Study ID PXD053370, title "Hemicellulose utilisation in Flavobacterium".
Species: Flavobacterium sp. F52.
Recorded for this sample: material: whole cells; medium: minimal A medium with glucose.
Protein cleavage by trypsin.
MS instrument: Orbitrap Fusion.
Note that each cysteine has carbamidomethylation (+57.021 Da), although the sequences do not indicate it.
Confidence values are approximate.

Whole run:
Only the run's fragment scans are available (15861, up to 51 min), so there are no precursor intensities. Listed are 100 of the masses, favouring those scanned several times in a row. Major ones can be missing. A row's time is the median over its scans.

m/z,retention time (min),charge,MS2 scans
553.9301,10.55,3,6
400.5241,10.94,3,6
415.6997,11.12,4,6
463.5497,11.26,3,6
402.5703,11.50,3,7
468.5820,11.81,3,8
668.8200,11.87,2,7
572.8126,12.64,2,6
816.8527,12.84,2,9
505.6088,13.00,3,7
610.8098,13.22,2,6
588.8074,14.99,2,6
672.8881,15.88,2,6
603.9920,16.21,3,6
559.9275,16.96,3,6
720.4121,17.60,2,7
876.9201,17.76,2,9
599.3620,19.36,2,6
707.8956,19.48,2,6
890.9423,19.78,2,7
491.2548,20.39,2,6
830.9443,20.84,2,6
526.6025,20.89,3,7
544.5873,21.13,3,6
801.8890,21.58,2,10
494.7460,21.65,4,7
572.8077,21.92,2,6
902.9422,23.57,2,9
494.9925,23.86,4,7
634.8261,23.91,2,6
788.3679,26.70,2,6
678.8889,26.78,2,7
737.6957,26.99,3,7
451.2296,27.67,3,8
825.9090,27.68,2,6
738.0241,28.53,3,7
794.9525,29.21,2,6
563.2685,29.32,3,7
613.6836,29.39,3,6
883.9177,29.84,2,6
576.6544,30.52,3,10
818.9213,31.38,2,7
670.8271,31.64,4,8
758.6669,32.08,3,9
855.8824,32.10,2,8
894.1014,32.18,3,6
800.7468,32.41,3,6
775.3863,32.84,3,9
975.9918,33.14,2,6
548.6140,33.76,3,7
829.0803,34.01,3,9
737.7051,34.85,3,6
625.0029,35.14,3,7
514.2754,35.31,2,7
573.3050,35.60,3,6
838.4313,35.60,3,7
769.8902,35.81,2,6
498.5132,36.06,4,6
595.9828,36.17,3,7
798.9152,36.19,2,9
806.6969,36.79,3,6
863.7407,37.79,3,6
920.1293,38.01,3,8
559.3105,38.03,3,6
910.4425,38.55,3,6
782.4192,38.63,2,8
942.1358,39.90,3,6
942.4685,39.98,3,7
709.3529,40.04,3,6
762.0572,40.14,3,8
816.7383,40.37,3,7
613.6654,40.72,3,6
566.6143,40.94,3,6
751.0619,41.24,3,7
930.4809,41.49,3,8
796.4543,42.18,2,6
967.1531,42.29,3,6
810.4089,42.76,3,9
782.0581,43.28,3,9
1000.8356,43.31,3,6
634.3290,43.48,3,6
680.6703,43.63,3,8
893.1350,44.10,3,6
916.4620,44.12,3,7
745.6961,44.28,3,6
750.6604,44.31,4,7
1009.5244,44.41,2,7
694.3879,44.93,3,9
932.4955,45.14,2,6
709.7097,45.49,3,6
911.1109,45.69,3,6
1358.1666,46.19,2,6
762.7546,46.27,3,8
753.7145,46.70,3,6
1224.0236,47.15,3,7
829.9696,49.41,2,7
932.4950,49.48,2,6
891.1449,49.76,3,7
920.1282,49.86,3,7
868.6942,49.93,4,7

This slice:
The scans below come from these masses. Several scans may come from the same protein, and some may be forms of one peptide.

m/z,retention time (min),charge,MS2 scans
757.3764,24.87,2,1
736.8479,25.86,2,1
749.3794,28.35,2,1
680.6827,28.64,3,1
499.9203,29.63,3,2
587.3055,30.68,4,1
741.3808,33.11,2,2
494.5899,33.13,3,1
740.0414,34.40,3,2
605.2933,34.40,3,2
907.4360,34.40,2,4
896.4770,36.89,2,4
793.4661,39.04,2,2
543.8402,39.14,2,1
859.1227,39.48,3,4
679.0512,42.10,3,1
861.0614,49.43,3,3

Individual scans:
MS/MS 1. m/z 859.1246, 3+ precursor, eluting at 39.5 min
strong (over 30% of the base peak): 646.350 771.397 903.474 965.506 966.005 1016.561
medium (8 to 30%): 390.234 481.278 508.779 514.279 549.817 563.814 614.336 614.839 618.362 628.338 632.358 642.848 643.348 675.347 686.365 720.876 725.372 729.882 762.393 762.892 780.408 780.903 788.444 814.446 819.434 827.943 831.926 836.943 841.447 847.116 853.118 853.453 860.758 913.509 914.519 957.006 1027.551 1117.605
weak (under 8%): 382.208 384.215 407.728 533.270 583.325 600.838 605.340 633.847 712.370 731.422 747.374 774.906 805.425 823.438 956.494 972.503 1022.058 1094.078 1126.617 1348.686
Best match: none found

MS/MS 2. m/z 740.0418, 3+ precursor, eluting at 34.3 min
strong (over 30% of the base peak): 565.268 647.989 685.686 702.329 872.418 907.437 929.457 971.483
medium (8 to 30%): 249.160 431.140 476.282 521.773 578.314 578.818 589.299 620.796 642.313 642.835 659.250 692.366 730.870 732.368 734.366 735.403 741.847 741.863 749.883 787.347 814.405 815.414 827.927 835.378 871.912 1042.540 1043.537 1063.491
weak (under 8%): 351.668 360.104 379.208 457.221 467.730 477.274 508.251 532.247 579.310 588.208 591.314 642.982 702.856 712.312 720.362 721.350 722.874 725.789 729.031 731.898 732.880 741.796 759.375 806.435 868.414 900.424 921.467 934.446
Best match: YLKADEDVEILNIHGEGFR (confidence 0.99)
Peak assignments: 249.160: a2, 351.668: y6^2, 360.104: int. DED, 379.208: y3, 431.140: int. ADED, 467.730: b8^2, 476.282: b4, 508.251: y4, 521.773: y9^2, 532.247: b9^2, 565.268: y5, 578.314: y10^2, 578.818: y10^2 M+1, 591.314: b5, 642.835: y11^2, 647.989: y17^3, 685.686: y18^3, 692.366: y12^2, 702.329: y6, 720.362: b6, 734.366: precursor-17^3, 749.883: y13^2, 814.405: y14^2, 815.414: y7, 835.378: b7, 871.912: y15^2, 872.418: y15^2 M+1, 907.437: y16^2, 929.457: y8, 934.446: b8, 971.483: y17^2, 1042.540: y9, 1043.537: y9 M+1, 1063.491: b9

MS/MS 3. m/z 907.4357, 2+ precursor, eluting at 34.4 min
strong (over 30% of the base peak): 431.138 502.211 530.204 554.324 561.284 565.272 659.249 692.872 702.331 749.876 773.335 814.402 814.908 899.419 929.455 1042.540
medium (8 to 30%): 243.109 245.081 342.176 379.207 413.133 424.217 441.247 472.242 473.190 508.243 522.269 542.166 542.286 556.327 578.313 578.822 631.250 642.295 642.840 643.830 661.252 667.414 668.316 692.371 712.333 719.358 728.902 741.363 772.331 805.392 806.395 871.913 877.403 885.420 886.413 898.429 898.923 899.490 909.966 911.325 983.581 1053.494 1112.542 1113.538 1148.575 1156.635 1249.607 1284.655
Compared with scan 2, this peptide measures about 404.25 Da lighter. The peaks in common include that scan's y8, y9, y10^2, y11^2, y12^2, y13^2, y14^2 and y15^2. Moved by the same mass: that scan's b7 to 431.138 (b4 here), b8 to 530.204 (b5 here), b9 to 659.249 (b6 here).
Best match: ADEDVEILNIHGEGFR (confidence 0.99)
Peak assignments: 379.207: y3, 413.133: b4-18, 431.138: b4, 502.211: a5, 508.243: y4, 530.204: b5, 565.272: y5, 578.313: y10^2, 631.250: a6, 642.840: y11^2, 659.249: b6, 692.371: y12^2, 692.872: y12^2 M+1, 702.331: y6, 741.363: y13-17^2, 749.876: y13^2, 772.331: b7, 805.392: y14-18^2, 814.402: y14^2, 814.908: y14^2 M+1, 871.913: y15^2, 885.420: b8, 898.429: precursor-18^2, 898.923: precursor-17^2, 929.455: y8, 1042.540: y9, 1112.542: b10, 1113.538: b10 M+1, 1249.607: b11, 1284.655: y11

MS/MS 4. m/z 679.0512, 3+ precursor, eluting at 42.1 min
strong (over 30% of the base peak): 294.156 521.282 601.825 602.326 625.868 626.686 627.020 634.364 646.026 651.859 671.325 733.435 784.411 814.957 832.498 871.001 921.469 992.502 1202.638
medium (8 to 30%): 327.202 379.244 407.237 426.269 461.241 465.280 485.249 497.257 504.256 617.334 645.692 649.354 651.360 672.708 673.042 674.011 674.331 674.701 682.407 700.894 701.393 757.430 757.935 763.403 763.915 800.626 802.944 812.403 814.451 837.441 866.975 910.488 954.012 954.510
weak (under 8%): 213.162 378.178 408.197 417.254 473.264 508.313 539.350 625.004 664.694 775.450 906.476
Best match: no confident match
Part of the spectrum fits: VGHINLVVPIAHIWYFR/3 at m/z 678.72, with 294.156: b3, 407.237: b4, 485.249: y3, 521.282: b5, 634.364: b6, 671.325: y4, 733.435: b7, 784.411: y5, 832.498: b8, 921.469: y6

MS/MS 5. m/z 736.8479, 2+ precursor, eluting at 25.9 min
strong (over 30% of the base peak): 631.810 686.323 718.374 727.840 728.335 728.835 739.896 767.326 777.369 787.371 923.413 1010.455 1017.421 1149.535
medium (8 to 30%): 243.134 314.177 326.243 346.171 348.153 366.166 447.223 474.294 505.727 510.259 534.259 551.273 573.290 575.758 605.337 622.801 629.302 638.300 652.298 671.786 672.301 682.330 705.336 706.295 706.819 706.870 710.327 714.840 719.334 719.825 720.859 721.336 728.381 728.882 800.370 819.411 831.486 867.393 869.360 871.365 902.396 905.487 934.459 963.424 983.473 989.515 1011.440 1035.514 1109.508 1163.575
Best match: IWRDDNYFTSR (confidence 0.99)
Peak assignments: 346.171: y3-17, 510.259: y4, 671.786: y10-17^2, 686.323: b5, 727.840: precursor-18^2, 728.335: precursor-17^2, 728.835: precursor-17^2 M+1, 787.371: y6, 800.370: b6, 902.396: y7, 963.424: b7, 1017.421: y8
Another precursor seems to contribute: YTTVSGVDGFDGTR/2 at m/z 737.84, with 366.166: b3, 652.298: y6, 767.326: y7, 923.413: y9, 1010.455: y10

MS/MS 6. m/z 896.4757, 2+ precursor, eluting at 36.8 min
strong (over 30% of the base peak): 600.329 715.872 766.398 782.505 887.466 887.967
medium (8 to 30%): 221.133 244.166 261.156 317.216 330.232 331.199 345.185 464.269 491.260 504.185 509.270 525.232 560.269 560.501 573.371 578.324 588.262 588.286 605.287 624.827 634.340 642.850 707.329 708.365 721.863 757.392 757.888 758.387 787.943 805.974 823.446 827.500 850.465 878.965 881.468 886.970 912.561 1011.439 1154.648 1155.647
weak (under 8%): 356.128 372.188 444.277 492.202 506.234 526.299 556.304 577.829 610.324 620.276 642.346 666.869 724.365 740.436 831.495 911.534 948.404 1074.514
Best match: FLTFQDEEPIKLSPK (confidence 0.99)
Peak assignments: 244.166: y2, 261.156: b2, 331.199: y3, 444.277: y4, 491.260: b4-18, 492.202: int. TFQD, 509.270: b4, 578.324: y10^2, 642.346: y11^2, 642.850: y11^2 M+1, 715.872: y12^2, 757.392: y13-18^2, 757.888: y13-17^2, 766.398: y13^2, 782.505: y7, 887.466: precursor-18^2, 887.967: precursor-17^2, 911.534: y8, 1155.647: y10

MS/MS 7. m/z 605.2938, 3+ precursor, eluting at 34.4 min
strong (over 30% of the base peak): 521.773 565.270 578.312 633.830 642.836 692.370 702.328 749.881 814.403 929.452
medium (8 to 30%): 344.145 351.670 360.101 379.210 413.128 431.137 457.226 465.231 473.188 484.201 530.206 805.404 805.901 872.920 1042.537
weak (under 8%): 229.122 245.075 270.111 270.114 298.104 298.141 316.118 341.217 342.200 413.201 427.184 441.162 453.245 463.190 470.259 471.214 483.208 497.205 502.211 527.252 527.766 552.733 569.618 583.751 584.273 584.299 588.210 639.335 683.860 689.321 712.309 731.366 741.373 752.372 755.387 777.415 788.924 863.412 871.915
Same neutral mass as scan 3, in a different charge state and at about the same time. The peaks in common include that scan's y8, y9, y10^2, y11^2, y12^2, y13^2, y14^2 and y15^2.
Best match: ADEDVEILNIHGEGFR (confidence 0.99)
Peak assignments: 245.075: int. DE, 298.104: b3-18, 341.217: int. ILN, 342.200: int. VEI, 344.145: int. EDV, 351.670: y6^2, 360.101: int. DED, 379.210: y3, 413.128: b4-18, 431.137: b4, 457.226: int. DVEI, 465.231: y8^2, 470.259: int. EILN, 473.188: int. EDVE, 502.211: a5, 521.773: y9^2, 530.206: b5, 565.270: y5, 578.312: y10^2, 633.830: y11-18^2, 642.836: y11^2, 683.860: y12-17^2, 692.370: y12^2, 702.328: y6, 741.373: y13-17^2, 749.881: y13^2, 805.404: y14-18^2, 805.901: y14-18^2 M+1, 814.403: y14^2, 863.412: y15-17^2, 871.915: y15^2, 929.452: y8, 1042.537: y9

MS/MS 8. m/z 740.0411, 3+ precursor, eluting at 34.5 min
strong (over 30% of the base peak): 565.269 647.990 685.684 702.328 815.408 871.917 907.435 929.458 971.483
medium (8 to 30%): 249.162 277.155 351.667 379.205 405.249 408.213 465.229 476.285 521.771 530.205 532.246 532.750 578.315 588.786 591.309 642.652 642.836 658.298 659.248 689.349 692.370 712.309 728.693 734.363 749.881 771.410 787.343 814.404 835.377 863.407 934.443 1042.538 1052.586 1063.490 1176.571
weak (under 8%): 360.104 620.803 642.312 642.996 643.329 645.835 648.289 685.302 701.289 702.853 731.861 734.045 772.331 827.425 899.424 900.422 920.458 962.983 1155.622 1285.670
The same precursor as scan 2 and at about the same time. The peaks in common include scan 2's y12^2, y13^2, y14^2, y15^2, y16^2, y17^2, y17^3 and y18^3.
Best match: YLKADEDVEILNIHGEGFR (confidence 0.99)
Peak assignments: 249.162: a2, 277.155: b2, 351.667: y6^2, 360.104: int. DED, 379.205: y3, 405.249: b3, 408.213: y7^2, 465.229: y8^2, 476.285: b4, 521.771: y9^2, 532.246: b9^2, 532.750: b9^2 M+1, 565.269: y5, 578.315: y10^2, 588.786: b10^2, 591.309: b5, 642.836: y11^2, 647.990: y17^3, 685.302: y6-17, 685.684: y18^3, 692.370: y12^2, 702.328: y6, 734.045: precursor-18^3, 734.363: precursor-17^3, 749.881: y13^2, 814.404: y14^2, 815.408: y7, 827.425: b14^2, 835.377: b7, 863.407: y15-17^2, 871.917: y15^2, 907.435: y16^2, 920.458: b16^2, 929.458: y8, 934.443: b8, 962.983: y17-17^2, 971.483: y17^2, 1042.538: y9, 1063.490: b9, 1155.622: y10, 1176.571: b10

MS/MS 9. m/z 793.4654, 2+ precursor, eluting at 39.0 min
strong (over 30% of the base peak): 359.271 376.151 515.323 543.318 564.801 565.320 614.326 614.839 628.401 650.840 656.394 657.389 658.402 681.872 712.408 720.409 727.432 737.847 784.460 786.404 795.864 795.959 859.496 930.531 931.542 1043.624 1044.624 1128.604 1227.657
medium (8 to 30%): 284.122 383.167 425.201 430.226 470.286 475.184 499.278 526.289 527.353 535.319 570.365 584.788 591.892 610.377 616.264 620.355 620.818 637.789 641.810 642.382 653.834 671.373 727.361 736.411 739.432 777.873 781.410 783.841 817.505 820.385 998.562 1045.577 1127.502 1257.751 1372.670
Best match: KAESLIAAGTWVLVK (confidence 0.90)
Peak assignments: 359.271: y3, 564.801: b11^2, 642.382: b6, 720.409: b14^2, 784.460: b8, 1128.604: b11, 1227.657: b12, 1257.751: y12

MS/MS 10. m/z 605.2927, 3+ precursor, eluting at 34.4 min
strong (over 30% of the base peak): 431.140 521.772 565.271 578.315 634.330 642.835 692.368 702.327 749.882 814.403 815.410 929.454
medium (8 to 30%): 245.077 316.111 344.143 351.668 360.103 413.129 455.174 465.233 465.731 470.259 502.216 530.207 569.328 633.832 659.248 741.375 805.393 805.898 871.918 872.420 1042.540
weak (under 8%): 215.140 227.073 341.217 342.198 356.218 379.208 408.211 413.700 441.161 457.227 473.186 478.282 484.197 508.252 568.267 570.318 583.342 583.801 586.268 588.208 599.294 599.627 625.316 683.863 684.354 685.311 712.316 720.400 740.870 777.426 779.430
The same neutral mass as scan 3, at another charge and at about the same time. Shared peaks include that scan's y8, y9, y10^2, y11^2, y12^2, y13^2, y14^2 and y15^2.
Best match: ADEDVEILNIHGEGFR (confidence 0.99)
Peak assignments: 245.077: int. DE, 316.111: b3, 341.217: int. ILN, 344.143: int. EDV, 351.668: y6^2, 356.218: int. EIL, 360.103: int. DED, 379.208: y3, 408.211: y7^2, 413.129: b4-18, 431.140: b4, 457.227: int. DVEI, 465.233: y8^2, 465.731: y8^2 M+1, 470.259: int. EILN, 473.186: int. EDVE, 508.252: y4, 521.772: y9^2, 530.207: b5, 565.271: y5, 578.315: y10^2, 599.294: precursor-18^3, 599.627: precursor-18^3 M+1, 633.832: y11-18^2, 634.330: y11-18^2 M+1, 642.835: y11^2, 659.248: b6, 683.863: y12-17^2, 692.368: y12^2, 702.327: y6, 740.870: y13-18^2, 741.375: y13-17^2, 749.882: y13^2, 805.393: y14-18^2, 805.898: y14-17^2, 814.403: y14^2, 815.410: y7, 871.918: y15^2, 872.420: y15^2 M+1, 929.454: y8, 1042.540: y9

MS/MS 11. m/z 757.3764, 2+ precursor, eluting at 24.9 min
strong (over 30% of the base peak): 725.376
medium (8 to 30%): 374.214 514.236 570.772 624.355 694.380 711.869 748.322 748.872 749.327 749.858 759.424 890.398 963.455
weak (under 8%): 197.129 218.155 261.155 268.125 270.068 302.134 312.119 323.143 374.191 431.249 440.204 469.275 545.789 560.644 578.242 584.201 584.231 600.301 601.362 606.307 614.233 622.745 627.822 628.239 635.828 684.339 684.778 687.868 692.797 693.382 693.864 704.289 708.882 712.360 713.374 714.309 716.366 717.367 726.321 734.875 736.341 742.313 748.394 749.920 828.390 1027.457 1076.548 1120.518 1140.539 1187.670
Best match: M[+15.9949]LILHENDLM[+15.9949]PR (confidence 0.90)
Peak assignments: 197.129: b2-64, 374.214: b3, 469.275: b4-18, 514.236: y8^2, 570.772: y9^2, 624.355: b5, 725.376: precursor-64^2, 748.872: precursor-17^2, 890.398: y7, 963.455: y8-64, 1027.457: y8, 1076.548: y9-64, 1140.539: y9

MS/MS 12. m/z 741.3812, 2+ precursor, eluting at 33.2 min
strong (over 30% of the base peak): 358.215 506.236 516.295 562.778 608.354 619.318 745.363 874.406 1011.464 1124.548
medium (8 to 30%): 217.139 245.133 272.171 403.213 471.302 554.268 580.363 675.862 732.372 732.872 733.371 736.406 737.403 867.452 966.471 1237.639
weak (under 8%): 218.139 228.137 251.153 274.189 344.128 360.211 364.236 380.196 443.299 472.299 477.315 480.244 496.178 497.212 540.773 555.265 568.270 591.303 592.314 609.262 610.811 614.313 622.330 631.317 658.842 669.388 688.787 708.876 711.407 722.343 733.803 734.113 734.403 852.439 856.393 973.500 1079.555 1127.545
Best match: MLILHENDLMPR (confidence 0.99)
Peak assignments: 217.139: a2, 245.133: b2, 272.171: y2, 358.215: b3, 364.236: int. ILH, 403.213: y3, 471.302: b4, 477.315: int. LILH, 496.178: int. HEND, 506.236: y8^2, 516.295: y4, 554.268: y9-17^2, 562.778: y9^2, 580.363: a5, 608.354: b5, 610.811: y10-17^2, 619.318: y10^2, 631.317: y5, 675.862: y11^2, 732.372: precursor-18^2, 732.872: precursor-17^2, 733.371: precursor-17^2 M+1, 737.403: b6, 745.363: y6, 856.393: y7-18, 874.406: y7, 966.471: b8, 1011.464: y8, 1079.555: b9, 1124.548: y9, 1237.639: y10

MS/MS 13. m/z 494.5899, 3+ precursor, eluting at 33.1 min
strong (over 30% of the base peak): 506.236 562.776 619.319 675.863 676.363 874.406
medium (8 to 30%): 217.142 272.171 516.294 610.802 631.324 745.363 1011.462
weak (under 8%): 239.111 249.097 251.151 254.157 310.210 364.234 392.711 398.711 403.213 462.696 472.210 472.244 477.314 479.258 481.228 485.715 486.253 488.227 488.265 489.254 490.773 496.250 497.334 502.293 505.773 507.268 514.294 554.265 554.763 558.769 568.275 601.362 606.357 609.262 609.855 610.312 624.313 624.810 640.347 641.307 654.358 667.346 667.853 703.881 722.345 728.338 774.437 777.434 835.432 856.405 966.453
Same neutral mass as scan 12, in a different charge state and at about the same time. Shared peaks include that scan's y5, y6, y7, y8, y8^2, y9^2, y10^2 and y11^2.
Best match: MLILHENDLMPR (confidence 0.99)
Peak assignments: 251.151: int. LH, 272.171: y2, 364.234: int. ILH, 403.213: y3, 477.314: int. LILH, 506.236: y8^2, 516.294: y4, 554.265: y9-17^2, 554.763: y9-17^2 M+1, 562.776: y9^2, 610.312: y10-18^2, 610.802: y10-17^2, 619.319: y10^2, 631.324: y5, 667.346: y11-17^2, 667.853: y11-17^2 M+1, 675.863: y11^2, 676.363: y11^2 M+1, 728.338: y6-17, 745.363: y6, 874.406: y7, 1011.462: y8

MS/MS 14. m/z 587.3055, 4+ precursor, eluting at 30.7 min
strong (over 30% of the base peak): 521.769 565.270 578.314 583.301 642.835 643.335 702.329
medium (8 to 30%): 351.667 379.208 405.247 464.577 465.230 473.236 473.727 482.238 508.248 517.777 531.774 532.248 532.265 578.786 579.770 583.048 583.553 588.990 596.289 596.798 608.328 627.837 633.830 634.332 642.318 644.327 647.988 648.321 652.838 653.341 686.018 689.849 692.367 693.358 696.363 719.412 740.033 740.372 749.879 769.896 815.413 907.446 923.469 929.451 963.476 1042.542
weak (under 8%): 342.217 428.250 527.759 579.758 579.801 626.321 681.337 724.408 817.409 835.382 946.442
Against scan 2, the neutral mass is about 128.09 Da heavier. The peaks in common include that scan's y9, y9^2, y10^2, y11^2, y12^2, y13^2, y16^2 and y17^3. Moved by the same mass, divided by the ion's charge: that scan's b5 to 719.412 (b6 here), b7 to 963.476 (b8 here), b8^2 to 531.774 (b9^2 here), b9^2 to 596.289 (b10^2 here).
Best match: KYLKADEDVEILNIHGEGFR (confidence 0.99)
Peak assignments: 351.667: y6^2, 379.208: y3, 405.247: b3, 428.250: int. LKAD, 465.230: y8^2, 473.236: b8-18^2, 473.727: b8-17^2, 482.238: b8^2, 508.248: y4, 521.769: y9^2, 531.774: b9^2, 565.270: y5, 578.314: y10^2, 583.048: precursor-17^4, 596.289: b10^2, 633.830: y11-18^2, 634.332: y11-18^2 M+1, 642.835: y11^2, 643.335: y11^2 M+1, 644.327: b11-17^2, 647.988: y17^3, 648.321: y17^3 M+1, 652.838: b11^2, 653.341: b11^2 M+1, 692.367: y12^2, 702.329: y6, 719.412: b6, 740.033: y19^3, 740.372: y19^3 M+1, 749.879: y13^2, 815.413: y7, 907.446: y16^2, 929.451: y8, 946.442: b8-17, 963.476: b8, 1042.542: y9

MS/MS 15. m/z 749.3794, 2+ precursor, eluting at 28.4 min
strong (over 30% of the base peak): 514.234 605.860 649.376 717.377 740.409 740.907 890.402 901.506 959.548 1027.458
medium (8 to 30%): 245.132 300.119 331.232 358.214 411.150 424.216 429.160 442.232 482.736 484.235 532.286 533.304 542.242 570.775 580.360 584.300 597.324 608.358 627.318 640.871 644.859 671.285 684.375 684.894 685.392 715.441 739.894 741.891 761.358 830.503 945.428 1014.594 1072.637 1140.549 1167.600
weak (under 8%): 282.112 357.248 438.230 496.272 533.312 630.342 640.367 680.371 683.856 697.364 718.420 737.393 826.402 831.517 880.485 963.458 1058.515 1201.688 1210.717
Against scan 11, this peptide measures about 15.99 Da lighter. Shared peaks include scan 11's y7, y8, y8^2, y9 and y9^2. Moved by the same mass: that scan's b3 to 358.214, b5 to 608.358.
Best match: MLILHENDLM[+15.9949]PR (confidence 0.99)
Peak assignments: 245.132: b2, 358.214: b3, 514.234: y8^2, 532.286: y4, 570.775: y9^2, 580.360: a5, 608.358: b5, 627.318: y10^2, 683.856: y11^2, 697.364: y6-64, 717.377: precursor-64^2, 737.393: b6, 761.358: y6, 826.402: y7-64, 890.402: y7, 963.458: y8-64, 1027.458: y8, 1140.549: y9

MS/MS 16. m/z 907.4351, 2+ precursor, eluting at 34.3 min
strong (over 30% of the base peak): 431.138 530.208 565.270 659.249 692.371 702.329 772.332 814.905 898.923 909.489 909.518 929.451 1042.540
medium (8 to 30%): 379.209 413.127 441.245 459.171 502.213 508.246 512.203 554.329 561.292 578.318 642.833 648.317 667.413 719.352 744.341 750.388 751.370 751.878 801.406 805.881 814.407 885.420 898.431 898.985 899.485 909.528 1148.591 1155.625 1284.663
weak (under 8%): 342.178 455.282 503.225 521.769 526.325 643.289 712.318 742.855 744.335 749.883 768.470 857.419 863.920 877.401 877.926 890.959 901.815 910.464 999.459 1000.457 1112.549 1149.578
Same neutral mass as scan 10, in a different charge state and at about the same time. Shared peaks include scan 10's y8, y9, y9^2, y10^2, y11^2, y12^2, y13^2 and y14^2.
Best match: ADEDVEILNIHGEGFR (confidence 0.99)
Peak assignments: 379.209: y3, 413.127: b4-18, 431.138: b4, 455.282: int. VEIL, 459.171: int. DEDV, 502.213: a5, 508.246: y4, 512.203: b5-18, 521.769: y9^2, 530.208: b5, 565.270: y5, 578.318: y10^2, 642.833: y11^2, 659.249: b6, 692.371: y12^2, 702.329: y6, 744.341: a7, 749.883: y13^2, 750.388: y13^2 M+1, 772.332: b7, 814.407: y14^2, 814.905: y14^2 M+1, 857.419: a8, 885.420: b8, 898.431: precursor-18^2, 898.923: precursor-17^2, 929.451: y8, 999.459: b9, 1000.457: b9 M+1, 1042.540: y9, 1112.549: b10, 1155.625: y10, 1284.663: y11

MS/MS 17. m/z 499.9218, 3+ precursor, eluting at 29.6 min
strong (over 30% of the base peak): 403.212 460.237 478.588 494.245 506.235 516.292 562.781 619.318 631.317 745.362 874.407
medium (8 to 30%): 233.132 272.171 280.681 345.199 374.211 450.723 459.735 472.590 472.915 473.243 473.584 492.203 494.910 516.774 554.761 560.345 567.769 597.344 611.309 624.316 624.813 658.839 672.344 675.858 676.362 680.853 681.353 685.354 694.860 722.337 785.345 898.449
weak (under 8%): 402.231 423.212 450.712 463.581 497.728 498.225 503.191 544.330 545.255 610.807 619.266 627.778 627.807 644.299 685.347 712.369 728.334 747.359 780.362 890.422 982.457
Compared with scan 11, this peptide measures about 15.99 Da lighter. Recurring here: that scan's b3. Shifted by that mass, divided by the ion's charge: that scan's y7 to 874.407, y8^2 to 506.235, y9^2 to 562.781.
Best match: M[+15.9949]LILHENDLMPR (confidence 0.99)
Peak assignments: 233.132: a2, 272.171: y2, 374.211: b3, 403.212: y3, 478.588: precursor-64^3, 494.245: precursor-17^3, 497.728: y8-17^2, 498.225: y8-17^2 M+1, 506.235: y8^2, 516.292: y4, 562.781: y9^2, 610.807: y10-17^2, 611.309: y10-17^2 M+1, 619.318: y10^2, 631.317: y5, 675.858: y11^2, 676.362: y11^2 M+1, 728.334: y6-17, 745.362: y6, 874.407: y7, 982.457: b8

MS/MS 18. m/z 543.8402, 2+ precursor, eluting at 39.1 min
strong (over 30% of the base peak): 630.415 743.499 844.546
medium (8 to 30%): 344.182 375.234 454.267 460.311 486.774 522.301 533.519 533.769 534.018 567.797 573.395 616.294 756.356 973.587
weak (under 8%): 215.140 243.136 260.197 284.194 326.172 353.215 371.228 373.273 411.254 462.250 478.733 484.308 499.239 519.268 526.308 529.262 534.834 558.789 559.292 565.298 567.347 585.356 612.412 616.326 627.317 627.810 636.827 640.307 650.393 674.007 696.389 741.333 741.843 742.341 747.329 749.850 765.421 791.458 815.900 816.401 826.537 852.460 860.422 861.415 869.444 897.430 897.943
Best match: LETLGLSIIK (confidence 0.99)
Peak assignments: 215.140: a2, 260.197: y2, 284.194: int. LGL, 326.172: b3-18, 344.182: b3, 371.228: int. LGLS, 460.311: y4, 534.834: precursor-18^2, 573.395: y5, 612.412: y6-18, 630.415: y6, 696.389: b7-18, 743.499: y7, 826.537: y8-18, 844.546: y8, 973.587: y9

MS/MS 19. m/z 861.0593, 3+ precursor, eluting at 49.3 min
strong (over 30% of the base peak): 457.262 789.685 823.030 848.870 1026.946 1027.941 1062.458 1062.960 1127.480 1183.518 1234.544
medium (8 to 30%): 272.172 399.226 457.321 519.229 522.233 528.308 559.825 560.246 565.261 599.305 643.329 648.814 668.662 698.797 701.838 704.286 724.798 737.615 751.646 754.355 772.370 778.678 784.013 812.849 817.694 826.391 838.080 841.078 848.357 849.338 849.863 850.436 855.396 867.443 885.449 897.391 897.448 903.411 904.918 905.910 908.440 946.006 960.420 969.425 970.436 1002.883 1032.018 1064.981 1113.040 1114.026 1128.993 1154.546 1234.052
Best match: unassigned

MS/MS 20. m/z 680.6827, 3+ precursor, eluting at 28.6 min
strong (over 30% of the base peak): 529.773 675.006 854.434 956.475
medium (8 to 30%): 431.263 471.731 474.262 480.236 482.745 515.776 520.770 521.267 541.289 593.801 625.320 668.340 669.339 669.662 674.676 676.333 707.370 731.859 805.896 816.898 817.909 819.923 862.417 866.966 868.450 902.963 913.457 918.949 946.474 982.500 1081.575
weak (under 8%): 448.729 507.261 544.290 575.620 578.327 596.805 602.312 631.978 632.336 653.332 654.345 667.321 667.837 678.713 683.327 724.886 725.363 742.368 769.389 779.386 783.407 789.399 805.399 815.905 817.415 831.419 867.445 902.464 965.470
Best match: KSADTKAEQVQFEFNIGK (confidence 0.99)
Peak assignments: 431.263: y4, 471.731: b9-17^2, 480.236: b9^2, 482.745: y8-18^2, 520.770: b10-18^2, 521.267: b10-17^2, 529.773: b10^2, 541.289: y9^2, 578.327: y5, 593.801: b11^2, 596.805: y10-17^2, 674.676: precursor-18^3, 675.006: precursor-17^3, 707.370: y6, 731.859: b13^2, 769.389: y13^2, 805.399: b14^2, 819.923: y14^2, 831.419: b8, 854.434: y7, 862.417: b15^2, 868.450: y15-18^2, 918.949: b16^2, 956.475: y17^2, 965.470: y8-17, 982.500: y8, 1081.575: y9

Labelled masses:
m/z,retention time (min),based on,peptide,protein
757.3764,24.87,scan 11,M[+15.9949]LILHENDLM[+15.9949]PR,ompR
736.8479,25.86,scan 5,IWRDDNYFTSR,ompR
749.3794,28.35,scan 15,MLILHENDLM[+15.9949]PR,ompR
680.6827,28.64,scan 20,KSADTKAEQVQFEFNIGK,ompR
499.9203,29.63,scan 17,M[+15.9949]LILHENDLMPR,ompR
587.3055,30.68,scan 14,KYLKADEDVEILNIHGEGFR,ompR
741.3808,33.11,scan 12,MLILHENDLMPR,ompR
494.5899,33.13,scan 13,MLILHENDLMPR,ompR
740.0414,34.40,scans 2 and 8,YLKADEDVEILNIHGEGFR,ompR
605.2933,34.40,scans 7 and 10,ADEDVEILNIHGEGFR,ompR
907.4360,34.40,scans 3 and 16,ADEDVEILNIHGEGFR,ompR
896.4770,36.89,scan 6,FLTFQDEEPIKLSPK,ompR
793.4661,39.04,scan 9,KAESLIAAGTWVLVK,-
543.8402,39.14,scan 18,LETLGLSIIK,-
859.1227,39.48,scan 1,not assigned,-
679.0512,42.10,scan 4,not assigned,-
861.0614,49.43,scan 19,not assigned,-

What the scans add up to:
- Scans 2, 3, 5, 6, 7, 8, 10, 11, 12, 13, 14, 15, 16, 17 and 20: 7 peptides of DNA-binding response regulator, OmpR family, contains REC and winged-helix (WHTH) domain (ompR, A0AAC9GKC4, Flavobacterium anhuiense). These scans cover residues 124-141, 150-164, 171-182, 189-199 and 210-229 of its 238 residues.